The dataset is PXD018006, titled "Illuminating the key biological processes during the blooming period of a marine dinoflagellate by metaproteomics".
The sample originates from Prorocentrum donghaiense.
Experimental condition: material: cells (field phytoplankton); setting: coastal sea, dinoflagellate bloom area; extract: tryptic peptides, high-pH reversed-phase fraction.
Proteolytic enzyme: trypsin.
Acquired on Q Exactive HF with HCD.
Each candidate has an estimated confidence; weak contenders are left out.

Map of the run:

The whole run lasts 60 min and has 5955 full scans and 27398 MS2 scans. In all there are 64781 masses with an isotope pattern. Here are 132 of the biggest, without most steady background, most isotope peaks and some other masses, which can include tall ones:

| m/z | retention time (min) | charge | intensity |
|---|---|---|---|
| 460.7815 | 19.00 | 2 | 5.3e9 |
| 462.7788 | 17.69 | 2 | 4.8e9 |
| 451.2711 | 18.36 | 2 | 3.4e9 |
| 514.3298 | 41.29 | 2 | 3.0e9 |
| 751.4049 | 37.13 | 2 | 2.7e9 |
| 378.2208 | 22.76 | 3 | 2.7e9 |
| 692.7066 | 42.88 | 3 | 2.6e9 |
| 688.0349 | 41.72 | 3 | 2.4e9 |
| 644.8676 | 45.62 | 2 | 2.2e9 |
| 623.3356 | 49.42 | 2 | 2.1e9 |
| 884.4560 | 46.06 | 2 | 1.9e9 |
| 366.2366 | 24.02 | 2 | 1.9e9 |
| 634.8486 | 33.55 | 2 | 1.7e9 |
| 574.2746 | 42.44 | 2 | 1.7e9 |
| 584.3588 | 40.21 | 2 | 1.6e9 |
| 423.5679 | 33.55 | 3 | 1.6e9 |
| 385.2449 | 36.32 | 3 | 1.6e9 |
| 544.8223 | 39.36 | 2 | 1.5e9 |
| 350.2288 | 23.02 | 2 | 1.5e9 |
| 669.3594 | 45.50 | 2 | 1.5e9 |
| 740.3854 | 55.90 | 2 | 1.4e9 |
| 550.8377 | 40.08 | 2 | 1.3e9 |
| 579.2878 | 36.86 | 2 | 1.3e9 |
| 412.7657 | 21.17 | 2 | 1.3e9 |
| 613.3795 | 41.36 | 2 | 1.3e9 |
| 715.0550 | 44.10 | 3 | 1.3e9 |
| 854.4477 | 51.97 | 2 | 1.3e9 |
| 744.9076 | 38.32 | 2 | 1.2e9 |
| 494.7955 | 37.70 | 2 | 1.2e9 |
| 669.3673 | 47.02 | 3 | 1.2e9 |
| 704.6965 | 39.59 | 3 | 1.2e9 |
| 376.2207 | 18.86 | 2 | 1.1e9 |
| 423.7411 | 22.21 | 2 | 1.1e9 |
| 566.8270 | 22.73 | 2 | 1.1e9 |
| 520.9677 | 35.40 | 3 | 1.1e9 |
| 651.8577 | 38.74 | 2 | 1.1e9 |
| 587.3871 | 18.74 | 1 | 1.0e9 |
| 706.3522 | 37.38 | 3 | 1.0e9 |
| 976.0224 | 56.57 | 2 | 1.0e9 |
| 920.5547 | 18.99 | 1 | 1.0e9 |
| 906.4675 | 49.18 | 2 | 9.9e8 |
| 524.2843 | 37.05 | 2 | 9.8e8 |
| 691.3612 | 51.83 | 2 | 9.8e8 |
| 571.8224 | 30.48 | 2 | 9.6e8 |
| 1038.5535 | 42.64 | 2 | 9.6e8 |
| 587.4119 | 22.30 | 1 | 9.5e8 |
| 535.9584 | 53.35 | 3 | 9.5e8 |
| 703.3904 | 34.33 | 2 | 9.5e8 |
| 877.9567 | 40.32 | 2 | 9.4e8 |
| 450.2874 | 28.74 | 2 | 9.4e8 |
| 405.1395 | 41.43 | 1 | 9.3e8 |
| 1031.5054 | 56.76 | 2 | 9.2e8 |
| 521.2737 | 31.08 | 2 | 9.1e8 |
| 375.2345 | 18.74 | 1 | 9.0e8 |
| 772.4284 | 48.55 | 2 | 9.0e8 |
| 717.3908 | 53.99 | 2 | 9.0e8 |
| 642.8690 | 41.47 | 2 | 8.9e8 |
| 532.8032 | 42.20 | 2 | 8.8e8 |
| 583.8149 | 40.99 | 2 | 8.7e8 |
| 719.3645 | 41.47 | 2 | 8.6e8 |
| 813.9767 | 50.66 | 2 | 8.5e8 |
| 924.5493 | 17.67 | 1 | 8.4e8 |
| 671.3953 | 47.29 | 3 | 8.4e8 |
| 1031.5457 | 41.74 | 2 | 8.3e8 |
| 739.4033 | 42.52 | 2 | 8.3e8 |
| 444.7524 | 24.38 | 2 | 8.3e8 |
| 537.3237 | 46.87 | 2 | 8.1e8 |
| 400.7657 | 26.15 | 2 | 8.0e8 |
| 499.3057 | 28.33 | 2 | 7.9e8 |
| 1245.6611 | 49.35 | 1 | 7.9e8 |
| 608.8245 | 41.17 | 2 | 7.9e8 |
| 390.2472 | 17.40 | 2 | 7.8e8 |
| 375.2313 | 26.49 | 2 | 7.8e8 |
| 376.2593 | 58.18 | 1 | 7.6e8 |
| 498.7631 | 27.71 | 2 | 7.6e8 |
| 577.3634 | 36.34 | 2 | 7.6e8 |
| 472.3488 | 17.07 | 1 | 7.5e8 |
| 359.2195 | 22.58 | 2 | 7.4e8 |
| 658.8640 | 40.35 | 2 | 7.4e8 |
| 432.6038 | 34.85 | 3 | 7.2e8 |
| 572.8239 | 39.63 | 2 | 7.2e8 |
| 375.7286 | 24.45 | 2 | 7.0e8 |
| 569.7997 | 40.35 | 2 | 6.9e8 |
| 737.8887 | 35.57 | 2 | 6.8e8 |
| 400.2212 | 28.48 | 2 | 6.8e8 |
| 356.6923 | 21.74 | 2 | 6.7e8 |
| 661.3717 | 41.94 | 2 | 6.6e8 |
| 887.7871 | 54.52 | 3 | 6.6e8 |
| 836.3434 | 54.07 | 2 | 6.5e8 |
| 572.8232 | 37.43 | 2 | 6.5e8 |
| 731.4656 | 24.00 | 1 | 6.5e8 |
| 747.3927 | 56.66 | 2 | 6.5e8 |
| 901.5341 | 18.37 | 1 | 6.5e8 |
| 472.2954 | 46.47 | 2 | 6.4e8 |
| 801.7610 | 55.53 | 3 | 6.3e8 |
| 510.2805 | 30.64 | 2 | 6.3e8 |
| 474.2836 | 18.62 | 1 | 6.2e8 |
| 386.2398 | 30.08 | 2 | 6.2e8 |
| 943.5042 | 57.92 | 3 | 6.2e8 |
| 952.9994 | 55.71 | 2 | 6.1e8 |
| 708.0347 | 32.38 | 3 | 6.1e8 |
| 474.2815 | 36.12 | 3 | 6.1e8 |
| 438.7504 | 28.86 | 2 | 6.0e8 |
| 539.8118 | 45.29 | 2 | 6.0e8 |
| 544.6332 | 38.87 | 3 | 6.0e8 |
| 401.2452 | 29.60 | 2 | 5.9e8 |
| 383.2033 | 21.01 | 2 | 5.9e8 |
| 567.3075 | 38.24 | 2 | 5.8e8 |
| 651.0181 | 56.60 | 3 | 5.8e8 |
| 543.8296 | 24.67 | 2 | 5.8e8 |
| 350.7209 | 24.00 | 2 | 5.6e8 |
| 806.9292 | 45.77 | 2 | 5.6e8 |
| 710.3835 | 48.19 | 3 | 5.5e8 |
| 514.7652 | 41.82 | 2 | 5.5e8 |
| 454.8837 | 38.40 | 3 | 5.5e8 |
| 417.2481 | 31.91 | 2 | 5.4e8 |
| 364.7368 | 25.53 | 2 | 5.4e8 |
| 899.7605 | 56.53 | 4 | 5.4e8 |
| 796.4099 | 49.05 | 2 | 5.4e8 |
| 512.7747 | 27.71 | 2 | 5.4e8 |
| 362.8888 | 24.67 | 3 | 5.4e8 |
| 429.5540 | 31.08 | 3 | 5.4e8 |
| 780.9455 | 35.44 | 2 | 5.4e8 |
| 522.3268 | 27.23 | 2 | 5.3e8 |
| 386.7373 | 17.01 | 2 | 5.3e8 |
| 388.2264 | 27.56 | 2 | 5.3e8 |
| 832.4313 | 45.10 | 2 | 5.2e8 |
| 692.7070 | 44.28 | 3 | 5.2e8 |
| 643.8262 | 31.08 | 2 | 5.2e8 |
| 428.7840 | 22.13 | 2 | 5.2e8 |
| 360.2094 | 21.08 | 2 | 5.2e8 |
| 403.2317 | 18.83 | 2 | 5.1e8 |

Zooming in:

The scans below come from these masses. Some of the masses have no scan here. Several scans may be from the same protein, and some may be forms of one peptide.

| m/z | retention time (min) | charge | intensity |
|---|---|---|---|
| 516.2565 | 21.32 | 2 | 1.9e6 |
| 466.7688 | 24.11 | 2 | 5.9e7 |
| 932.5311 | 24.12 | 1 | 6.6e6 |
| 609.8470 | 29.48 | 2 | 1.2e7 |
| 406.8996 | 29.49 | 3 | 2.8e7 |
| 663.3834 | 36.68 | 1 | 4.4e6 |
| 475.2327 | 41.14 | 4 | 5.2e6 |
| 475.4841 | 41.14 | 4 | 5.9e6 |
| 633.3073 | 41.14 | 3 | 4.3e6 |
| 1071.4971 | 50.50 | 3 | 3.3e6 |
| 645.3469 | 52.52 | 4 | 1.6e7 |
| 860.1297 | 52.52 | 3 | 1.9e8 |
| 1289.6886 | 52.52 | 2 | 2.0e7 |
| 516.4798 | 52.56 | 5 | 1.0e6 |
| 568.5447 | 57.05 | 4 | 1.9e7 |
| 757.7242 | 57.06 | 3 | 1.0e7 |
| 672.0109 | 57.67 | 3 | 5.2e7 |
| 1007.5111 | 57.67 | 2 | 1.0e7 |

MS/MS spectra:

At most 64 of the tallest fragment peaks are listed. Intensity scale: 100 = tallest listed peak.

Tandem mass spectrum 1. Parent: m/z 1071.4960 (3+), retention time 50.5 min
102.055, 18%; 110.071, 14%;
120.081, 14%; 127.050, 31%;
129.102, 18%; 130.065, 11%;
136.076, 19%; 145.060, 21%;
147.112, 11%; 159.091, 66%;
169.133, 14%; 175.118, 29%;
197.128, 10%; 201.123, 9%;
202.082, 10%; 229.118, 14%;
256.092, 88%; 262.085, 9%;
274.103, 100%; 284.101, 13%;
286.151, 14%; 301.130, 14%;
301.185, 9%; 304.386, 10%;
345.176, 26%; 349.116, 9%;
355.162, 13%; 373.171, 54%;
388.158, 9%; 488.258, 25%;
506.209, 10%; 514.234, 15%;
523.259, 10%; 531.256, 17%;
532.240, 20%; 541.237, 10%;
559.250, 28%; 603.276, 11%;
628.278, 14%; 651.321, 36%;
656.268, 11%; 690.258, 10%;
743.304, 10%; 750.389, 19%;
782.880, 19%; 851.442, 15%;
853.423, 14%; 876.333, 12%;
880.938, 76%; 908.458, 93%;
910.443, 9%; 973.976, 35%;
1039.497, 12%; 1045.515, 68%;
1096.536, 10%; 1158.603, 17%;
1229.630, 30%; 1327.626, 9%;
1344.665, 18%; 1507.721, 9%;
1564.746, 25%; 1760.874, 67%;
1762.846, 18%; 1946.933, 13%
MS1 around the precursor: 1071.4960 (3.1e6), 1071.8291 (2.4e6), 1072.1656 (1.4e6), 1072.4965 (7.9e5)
Interpreted peaks: {"102.055": "E immonium", "110.071": "H immonium", "127.050": "b2-H2O+", "136.076": "Y immonium", "145.060": "b2+", "159.091": "W immonium", "175.118": "y1+", "202.082": "internal SGG", "256.092": "b3-H2O+", "262.085": "internal GGM[Oxidation]", "274.103": "b3+", "345.176": "a4+", "349.116": "internal SGGM[Oxidation]", "355.162": "b4-H2O+", "373.171": "b4+", "388.158": "internal WNS", "531.256": "a5+", "532.240": "internal PVGYD", "541.237": "b5-H2O+", "559.250": "b5+", "603.276": "internal PVGYDA", "656.268": "b6-NH3+", "743.304": "b7-NH3+", "1096.536": "y20++"}
Leading candidate: GSEVWNSGGM[Oxidation]IM[Dioxidation]WPVGYDALHGTVYGGAPR
Est. probability: 20%
Other contenders: GSEVWNSGGM[Oxidation]IMW[Dioxidation]PVGYDALHGTVYGGAPR 15%

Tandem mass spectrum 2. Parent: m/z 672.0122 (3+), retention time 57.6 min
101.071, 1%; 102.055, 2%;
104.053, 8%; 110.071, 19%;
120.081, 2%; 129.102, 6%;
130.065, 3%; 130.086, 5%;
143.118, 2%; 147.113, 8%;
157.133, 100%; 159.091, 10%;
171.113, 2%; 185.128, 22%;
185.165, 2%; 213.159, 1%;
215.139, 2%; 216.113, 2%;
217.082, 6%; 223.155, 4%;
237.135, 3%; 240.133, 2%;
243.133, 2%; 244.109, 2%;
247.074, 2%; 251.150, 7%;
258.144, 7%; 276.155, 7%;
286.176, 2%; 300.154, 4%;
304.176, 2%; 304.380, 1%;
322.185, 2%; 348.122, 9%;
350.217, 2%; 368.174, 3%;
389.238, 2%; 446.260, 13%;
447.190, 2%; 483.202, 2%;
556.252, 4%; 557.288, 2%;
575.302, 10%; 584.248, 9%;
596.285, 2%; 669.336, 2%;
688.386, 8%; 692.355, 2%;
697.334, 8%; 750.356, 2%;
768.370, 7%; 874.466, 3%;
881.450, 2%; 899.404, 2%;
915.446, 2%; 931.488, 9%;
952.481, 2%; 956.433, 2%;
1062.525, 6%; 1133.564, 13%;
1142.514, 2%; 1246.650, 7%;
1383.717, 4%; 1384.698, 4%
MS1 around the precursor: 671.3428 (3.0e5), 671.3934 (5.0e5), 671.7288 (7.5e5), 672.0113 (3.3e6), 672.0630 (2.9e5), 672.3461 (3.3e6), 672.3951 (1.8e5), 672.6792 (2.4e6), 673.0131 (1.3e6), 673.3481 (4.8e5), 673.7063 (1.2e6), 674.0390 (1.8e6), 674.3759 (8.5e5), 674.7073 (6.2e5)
Interpreted peaks: no assignments
Leading candidate: unassigned

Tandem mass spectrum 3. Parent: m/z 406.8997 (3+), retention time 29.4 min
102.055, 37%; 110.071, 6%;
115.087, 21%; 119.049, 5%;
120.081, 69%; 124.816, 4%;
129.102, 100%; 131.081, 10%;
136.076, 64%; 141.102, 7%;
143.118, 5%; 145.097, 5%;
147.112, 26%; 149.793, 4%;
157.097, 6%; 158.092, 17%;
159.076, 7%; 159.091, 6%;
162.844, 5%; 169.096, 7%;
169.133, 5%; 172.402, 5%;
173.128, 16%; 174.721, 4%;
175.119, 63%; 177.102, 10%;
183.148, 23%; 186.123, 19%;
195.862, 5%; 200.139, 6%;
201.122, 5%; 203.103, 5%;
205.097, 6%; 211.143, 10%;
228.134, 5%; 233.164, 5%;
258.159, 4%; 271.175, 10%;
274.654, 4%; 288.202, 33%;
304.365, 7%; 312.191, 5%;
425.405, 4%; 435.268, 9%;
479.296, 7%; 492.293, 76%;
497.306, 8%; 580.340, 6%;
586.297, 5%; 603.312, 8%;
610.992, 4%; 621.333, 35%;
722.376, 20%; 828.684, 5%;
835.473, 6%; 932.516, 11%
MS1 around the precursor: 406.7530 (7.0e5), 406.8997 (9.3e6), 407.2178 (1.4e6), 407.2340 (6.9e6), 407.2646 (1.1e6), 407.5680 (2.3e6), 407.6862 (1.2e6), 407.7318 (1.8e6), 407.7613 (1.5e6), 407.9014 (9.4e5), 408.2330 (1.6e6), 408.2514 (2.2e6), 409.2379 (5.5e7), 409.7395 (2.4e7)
Interpreted peaks: {"102.055": "E immonium", "120.081": "F immonium", "131.081": "a2+", "158.092": "y1-NH3+", "159.076": "b2+", "175.119": "y1+", "177.102": "internal GF-CO", "183.148": "internal PL-CO", "186.123": "internal GK", "205.097": "internal GF", "211.143": "internal PL", "271.175": "y2-NH3+", "288.202": "y2+", "312.191": "internal PLT", "435.268": "y3+", "479.296": "b5-H2O+", "492.293": "y4+", "497.306": "b5+", "580.340": "b6-H2O+", "621.333": "y5+", "722.376": "y6+", "835.473": "y7+", "932.516": "y8+"}
Leading candidate: TGKPLTEGFLR
Est. probability: 99%

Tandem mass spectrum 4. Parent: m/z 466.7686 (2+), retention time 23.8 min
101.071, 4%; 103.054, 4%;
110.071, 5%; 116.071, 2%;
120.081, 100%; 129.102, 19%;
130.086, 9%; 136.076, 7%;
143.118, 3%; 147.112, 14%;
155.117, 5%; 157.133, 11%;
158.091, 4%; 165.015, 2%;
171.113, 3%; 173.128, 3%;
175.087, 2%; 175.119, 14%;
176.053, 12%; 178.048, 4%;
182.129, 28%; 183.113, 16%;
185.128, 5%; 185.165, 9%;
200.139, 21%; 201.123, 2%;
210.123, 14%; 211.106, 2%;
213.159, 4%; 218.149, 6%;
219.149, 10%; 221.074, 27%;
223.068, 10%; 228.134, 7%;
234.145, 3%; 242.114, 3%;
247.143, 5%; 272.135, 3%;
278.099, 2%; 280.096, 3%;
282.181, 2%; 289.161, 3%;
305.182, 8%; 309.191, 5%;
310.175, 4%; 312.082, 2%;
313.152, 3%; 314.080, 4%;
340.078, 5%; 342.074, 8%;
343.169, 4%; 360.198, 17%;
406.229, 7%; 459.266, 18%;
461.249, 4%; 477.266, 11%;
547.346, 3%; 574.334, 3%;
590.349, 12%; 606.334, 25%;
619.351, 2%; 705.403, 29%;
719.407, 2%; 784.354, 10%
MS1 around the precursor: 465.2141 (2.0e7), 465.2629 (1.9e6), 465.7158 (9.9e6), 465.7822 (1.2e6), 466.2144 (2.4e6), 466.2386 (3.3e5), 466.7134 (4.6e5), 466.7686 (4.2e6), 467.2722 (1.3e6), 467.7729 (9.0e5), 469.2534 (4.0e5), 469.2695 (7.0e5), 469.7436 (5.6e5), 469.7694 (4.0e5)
Interpreted peaks: {"101.071": "a1+", "120.081": "F immonium", "143.118": "internal VA-CO", "158.091": "y1-NH3+", "171.113": "internal VA", "175.119": "y1+", "200.139": "a2+", "210.123": "b2-H2O+", "211.106": "b2-NH3+", "219.149": "internal VF-CO", "228.134": "b2+", "247.143": "internal VF", "272.135": "y2-NH3+", "289.161": "y2+", "309.191": "b3-H2O+", "310.175": "b3-NH3+", "343.169": "y3-NH3+", "360.198": "y3+", "459.266": "y4+", "606.334": "y5+", "705.403": "y6+"}
Leading candidate: QVVFVANR
Est. probability: 99%

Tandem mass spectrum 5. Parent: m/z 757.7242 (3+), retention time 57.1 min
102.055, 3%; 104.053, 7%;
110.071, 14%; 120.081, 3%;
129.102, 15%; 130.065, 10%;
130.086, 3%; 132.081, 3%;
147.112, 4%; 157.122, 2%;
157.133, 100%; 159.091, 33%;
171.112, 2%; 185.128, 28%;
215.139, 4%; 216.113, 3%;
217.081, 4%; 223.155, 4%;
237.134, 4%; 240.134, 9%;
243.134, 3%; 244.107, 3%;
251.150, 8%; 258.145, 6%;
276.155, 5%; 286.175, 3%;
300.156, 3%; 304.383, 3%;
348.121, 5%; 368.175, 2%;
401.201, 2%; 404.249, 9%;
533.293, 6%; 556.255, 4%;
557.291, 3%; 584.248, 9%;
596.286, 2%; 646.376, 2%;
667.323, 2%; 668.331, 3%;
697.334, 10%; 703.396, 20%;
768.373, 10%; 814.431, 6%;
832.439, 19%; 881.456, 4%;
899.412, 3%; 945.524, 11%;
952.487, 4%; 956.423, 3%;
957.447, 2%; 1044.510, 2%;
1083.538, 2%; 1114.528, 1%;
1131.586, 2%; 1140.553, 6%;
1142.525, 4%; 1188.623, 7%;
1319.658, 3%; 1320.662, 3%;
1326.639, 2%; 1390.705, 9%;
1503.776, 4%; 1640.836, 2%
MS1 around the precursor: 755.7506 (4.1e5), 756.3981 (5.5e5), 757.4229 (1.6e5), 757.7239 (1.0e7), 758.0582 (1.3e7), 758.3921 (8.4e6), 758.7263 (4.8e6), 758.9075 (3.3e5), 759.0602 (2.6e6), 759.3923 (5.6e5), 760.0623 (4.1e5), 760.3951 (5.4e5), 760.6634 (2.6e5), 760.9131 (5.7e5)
Interpreted peaks: no assignments
Leading candidate: unidentified

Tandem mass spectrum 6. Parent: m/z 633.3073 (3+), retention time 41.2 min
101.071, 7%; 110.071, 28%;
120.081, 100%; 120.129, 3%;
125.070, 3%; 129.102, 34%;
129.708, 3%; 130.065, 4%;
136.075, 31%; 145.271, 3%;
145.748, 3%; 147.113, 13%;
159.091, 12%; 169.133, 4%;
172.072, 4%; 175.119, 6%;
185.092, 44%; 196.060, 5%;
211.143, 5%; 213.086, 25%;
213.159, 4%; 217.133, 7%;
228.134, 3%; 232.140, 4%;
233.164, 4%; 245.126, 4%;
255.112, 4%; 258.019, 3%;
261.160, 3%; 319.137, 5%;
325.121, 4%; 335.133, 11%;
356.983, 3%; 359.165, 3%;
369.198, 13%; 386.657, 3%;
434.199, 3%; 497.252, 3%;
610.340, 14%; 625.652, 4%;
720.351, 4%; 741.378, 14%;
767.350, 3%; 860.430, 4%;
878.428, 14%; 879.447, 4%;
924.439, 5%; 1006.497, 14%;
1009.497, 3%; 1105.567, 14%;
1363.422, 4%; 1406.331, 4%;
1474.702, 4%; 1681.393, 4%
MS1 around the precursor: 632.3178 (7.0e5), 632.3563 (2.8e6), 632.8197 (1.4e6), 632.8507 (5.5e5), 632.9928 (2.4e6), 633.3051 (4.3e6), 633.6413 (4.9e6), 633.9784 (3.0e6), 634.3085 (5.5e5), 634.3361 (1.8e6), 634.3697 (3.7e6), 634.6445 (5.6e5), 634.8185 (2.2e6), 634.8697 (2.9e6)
Interpreted peaks: {"101.071": "Q immonium", "110.071": "H immonium", "120.081": "F immonium", "136.075": "Y immonium", "172.072": "internal GN", "175.119": "y1+", "185.092": "a2+", "213.086": "b2+", "217.133": "internal PF-CO", "228.134": "internal VQ", "232.140": "y2+", "245.126": "internal PF", "319.137": "internal FGN", "335.133": "internal GNY", "369.198": "y3+", "434.199": "internal GNYV", "497.252": "y4+", "610.340": "y5+", "741.378": "y6+", "878.428": "y7+", "1006.497": "y8+", "1105.567": "y9+"}
Leading candidate: DPFGNYVVQHMLQHGR
Est. probability: 99%

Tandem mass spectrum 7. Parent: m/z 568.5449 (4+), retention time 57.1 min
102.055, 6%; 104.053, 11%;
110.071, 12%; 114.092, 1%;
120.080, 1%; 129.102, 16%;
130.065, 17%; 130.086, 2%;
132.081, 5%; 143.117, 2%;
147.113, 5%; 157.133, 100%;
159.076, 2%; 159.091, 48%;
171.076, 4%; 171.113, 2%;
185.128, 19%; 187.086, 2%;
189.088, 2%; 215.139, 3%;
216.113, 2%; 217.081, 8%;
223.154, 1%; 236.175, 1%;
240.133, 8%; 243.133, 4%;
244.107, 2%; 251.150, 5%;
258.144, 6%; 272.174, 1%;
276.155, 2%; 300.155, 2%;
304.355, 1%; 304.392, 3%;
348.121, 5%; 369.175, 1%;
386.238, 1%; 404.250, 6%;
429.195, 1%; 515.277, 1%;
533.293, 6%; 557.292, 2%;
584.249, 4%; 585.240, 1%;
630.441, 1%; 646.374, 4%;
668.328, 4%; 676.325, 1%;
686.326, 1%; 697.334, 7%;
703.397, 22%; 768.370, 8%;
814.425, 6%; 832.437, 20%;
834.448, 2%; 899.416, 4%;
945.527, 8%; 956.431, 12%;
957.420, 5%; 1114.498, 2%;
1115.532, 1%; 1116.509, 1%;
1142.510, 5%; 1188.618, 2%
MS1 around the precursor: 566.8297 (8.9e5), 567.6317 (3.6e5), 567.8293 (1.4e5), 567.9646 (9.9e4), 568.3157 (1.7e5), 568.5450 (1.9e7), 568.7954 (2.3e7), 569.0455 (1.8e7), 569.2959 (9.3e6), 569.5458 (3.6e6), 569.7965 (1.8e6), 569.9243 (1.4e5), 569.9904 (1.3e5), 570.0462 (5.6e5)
Interpreted peaks: no assignments
Leading candidate: unidentified

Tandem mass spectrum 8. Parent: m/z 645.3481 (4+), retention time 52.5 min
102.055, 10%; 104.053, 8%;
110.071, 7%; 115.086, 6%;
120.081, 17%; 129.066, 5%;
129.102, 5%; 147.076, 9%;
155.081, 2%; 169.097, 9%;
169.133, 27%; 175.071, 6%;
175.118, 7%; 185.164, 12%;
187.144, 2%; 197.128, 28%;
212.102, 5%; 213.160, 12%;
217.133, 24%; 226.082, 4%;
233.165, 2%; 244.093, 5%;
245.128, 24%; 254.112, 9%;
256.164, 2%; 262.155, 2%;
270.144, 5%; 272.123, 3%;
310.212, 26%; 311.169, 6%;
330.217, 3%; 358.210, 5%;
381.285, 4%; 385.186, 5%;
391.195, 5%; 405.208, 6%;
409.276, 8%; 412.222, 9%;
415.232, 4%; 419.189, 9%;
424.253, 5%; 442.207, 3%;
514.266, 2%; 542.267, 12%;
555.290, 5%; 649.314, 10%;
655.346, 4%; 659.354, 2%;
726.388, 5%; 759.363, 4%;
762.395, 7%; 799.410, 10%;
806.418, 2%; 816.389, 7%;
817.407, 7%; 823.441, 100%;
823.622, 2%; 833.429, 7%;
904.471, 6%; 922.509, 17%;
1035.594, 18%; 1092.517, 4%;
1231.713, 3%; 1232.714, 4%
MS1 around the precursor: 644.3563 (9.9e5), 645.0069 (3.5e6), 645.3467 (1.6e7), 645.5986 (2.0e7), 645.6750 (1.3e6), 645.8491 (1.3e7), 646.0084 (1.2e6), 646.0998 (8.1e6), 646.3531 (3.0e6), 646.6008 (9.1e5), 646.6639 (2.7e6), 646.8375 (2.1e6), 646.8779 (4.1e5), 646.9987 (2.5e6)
Interpreted peaks: {"102.055": "E immonium", "110.071": "H immonium", "120.081": "F immonium", "147.076": "a2+", "155.081": "internal GP", "169.097": "internal PA", "169.133": "internal PV-CO", "175.071": "b2+", "175.118": "y1+", "185.164": "internal VL-CO", "197.128": "internal PV", "212.102": "internal NP", "213.160": "internal VL", "217.133": "internal PF-CO", "226.082": "internal EN-H2O", "244.093": "internal EN", "245.128": "internal PF", "254.112": "b3-H2O+", "272.123": "b3+", "310.212": "internal PVL", "311.169": "internal NPV", "358.210": "internal PFI", "391.195": "a4+", "405.208": "y3+", "412.222": "y7++", "415.232": "internal PFIG", "419.189": "b4+", "424.253": "internal NPVL", "514.266": "b5-H2O+", "542.267": "y4+", "655.346": "y5+", "659.354": "internal PFIGPF", "726.388": "y6+", "806.418": "y7-NH3+", "823.441": "y7+", "922.509": "y8+", "1035.594": "y9+", "1231.713": "y11+"}
Leading candidate: SSPFIGPFGTIENPVLVPAIHTER
Est. probability: 99%

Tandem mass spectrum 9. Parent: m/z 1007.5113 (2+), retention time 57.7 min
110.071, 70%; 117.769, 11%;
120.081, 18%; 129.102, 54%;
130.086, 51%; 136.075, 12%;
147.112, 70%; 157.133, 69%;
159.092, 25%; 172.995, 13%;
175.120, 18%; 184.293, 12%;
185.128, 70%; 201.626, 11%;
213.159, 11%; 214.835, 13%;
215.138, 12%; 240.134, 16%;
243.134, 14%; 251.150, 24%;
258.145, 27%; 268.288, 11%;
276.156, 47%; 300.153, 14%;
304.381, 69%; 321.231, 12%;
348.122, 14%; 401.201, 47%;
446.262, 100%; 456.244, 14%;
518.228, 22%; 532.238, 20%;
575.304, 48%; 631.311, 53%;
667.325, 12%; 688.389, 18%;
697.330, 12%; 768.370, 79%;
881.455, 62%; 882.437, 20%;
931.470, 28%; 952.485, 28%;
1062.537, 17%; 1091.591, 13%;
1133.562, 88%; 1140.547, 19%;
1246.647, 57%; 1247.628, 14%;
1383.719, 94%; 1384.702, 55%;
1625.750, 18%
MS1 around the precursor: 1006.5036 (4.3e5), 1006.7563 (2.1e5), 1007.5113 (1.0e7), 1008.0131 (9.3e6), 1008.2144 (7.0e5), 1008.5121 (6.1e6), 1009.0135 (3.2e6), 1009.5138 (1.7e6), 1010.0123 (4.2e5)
Interpreted peaks: no assignments
Leading candidate: unknown

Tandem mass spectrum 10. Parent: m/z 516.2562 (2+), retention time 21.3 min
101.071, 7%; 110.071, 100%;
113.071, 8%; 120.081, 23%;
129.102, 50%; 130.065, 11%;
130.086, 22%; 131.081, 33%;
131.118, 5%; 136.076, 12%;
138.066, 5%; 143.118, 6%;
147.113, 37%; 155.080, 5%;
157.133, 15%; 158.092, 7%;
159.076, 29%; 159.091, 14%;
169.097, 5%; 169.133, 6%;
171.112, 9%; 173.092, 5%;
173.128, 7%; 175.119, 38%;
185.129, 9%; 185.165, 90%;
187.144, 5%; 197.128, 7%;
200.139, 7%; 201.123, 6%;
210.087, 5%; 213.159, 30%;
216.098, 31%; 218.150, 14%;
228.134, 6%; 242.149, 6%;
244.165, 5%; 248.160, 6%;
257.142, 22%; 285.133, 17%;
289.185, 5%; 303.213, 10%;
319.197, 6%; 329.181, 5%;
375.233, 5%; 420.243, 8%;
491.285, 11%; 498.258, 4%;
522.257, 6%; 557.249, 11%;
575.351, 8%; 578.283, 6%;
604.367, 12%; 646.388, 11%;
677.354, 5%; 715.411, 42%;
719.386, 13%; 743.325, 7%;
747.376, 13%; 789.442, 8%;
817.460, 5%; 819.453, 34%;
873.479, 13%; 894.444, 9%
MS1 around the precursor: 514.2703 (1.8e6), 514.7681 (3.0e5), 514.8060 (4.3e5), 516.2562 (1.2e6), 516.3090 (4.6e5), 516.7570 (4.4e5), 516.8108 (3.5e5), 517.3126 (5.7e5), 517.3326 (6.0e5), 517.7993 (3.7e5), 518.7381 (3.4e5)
Interpreted peaks: {"110.071": "H immonium", "120.081": "F immonium", "129.102": "y1-H2O+", "130.086": "y1-NH3+", "147.113": "y1+", "159.091": "W immonium", "200.139": "y2-H2O+", "201.123": "y2-NH3+", "218.150": "y2+", "257.142": "a2+", "285.133": "b2+", "289.185": "y3+", "557.249": "b5+", "743.325": "b6+", "747.376": "y7+", "894.444": "y8+"}
Leading candidate: HFGTNWAAK
Est. probability: 99%

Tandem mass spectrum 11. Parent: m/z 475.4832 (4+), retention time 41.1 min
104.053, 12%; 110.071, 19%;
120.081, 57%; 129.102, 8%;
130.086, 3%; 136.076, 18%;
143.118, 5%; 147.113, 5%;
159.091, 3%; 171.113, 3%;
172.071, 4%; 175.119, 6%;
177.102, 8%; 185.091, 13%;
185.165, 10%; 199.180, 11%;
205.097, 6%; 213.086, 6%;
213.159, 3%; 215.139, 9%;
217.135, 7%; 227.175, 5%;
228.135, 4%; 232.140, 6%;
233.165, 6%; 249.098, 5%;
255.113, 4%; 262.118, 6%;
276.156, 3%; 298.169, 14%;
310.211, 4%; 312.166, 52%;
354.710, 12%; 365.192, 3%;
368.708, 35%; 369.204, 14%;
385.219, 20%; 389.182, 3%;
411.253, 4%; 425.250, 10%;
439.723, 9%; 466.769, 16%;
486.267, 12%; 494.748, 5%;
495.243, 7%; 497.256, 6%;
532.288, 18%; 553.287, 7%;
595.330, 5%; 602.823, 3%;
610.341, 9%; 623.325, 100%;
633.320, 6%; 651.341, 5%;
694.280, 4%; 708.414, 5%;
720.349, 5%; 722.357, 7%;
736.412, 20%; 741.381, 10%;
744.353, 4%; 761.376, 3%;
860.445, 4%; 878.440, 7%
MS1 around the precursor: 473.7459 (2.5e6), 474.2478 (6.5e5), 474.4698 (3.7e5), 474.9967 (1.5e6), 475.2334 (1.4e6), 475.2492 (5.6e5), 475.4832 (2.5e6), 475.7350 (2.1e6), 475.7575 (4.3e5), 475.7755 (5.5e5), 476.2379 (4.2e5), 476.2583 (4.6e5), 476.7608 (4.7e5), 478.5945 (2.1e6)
Interpreted peaks: {"104.053": "M immonium", "110.071": "H immonium", "120.081": "F immonium", "136.076": "Y immonium", "175.119": "y1+", "185.091": "a2+", "213.086": "b2+", "232.140": "y2+", "365.192": "internal VQH", "439.723": "y7++", "495.243": "y8-NH3++", "497.256": "y4+", "553.287": "y9++", "602.823": "y10++", "610.341": "y5+", "694.280": "b6+", "741.381": "y6+", "761.376": "y13-NH3++", "878.440": "y7+"}
Leading candidate: DPFGNYVVQHMLQHGR with an M+1 precursor
Est. probability: 98%

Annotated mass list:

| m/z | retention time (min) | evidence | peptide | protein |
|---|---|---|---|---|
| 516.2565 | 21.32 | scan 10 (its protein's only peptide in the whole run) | HFGTNWAAK | Uncharacterized protein (A0ABN9TBT5) (rests on one peptide) |
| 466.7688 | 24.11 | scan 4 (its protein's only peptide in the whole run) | QVVFVANR | RRM domain-containing protein (A0ABN9V4B6) (rests on one peptide) |
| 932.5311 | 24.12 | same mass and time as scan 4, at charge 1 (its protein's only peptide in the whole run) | QVVFVANR | RRM domain-containing protein (A0ABN9V4B6) (rests on one peptide) |
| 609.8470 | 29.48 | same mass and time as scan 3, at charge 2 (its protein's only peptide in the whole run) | TGKPLTEGFLR | Uncharacterized protein (A0ABN9QRI9) (rests on one peptide) |
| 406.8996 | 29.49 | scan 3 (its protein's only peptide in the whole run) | TGKPLTEGFLR | Uncharacterized protein (A0ABN9QRI9) (rests on one peptide) |
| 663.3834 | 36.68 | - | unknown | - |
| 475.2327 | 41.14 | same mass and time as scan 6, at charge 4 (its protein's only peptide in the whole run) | DPFGNYVVQHMLQHGR | PUM-HD domain-containing protein (A0ABN9S426) (rests on one peptide) |
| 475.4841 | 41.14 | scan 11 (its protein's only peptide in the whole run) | DPFGNYVVQHMLQHGR with an M+1 precursor | PUM-HD domain-containing protein (A0ABN9S426) (rests on one peptide) |
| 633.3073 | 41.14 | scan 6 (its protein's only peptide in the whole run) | DPFGNYVVQHMLQHGR | PUM-HD domain-containing protein (A0ABN9S426) (rests on one peptide) |
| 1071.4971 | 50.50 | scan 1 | GSEVWNSGGM[Oxidation]IM[Dioxidation]WPVGYDALHGTVYGGAPR (only a guess) | Cytochrome c oxidase subunit 5B, mitochondrial (A0ABN9T5J3), if the peptide is right |
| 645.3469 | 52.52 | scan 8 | SSPFIGPFGTIENPVLVPAIHTER | Cytochrome c oxidase subunit 5B, mitochondrial (A0ABN9T5J3) |
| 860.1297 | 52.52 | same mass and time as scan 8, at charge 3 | SSPFIGPFGTIENPVLVPAIHTER | Cytochrome c oxidase subunit 5B, mitochondrial (A0ABN9T5J3) |
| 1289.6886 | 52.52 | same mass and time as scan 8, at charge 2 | SSPFIGPFGTIENPVLVPAIHTER | Cytochrome c oxidase subunit 5B, mitochondrial (A0ABN9T5J3) |
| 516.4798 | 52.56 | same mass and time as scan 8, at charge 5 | SSPFIGPFGTIENPVLVPAIHTER | Cytochrome c oxidase subunit 5B, mitochondrial (A0ABN9T5J3) |
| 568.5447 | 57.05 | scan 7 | unknown | - |
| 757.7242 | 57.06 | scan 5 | unknown | - |
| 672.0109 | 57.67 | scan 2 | unknown | - |
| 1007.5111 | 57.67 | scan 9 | unknown | - |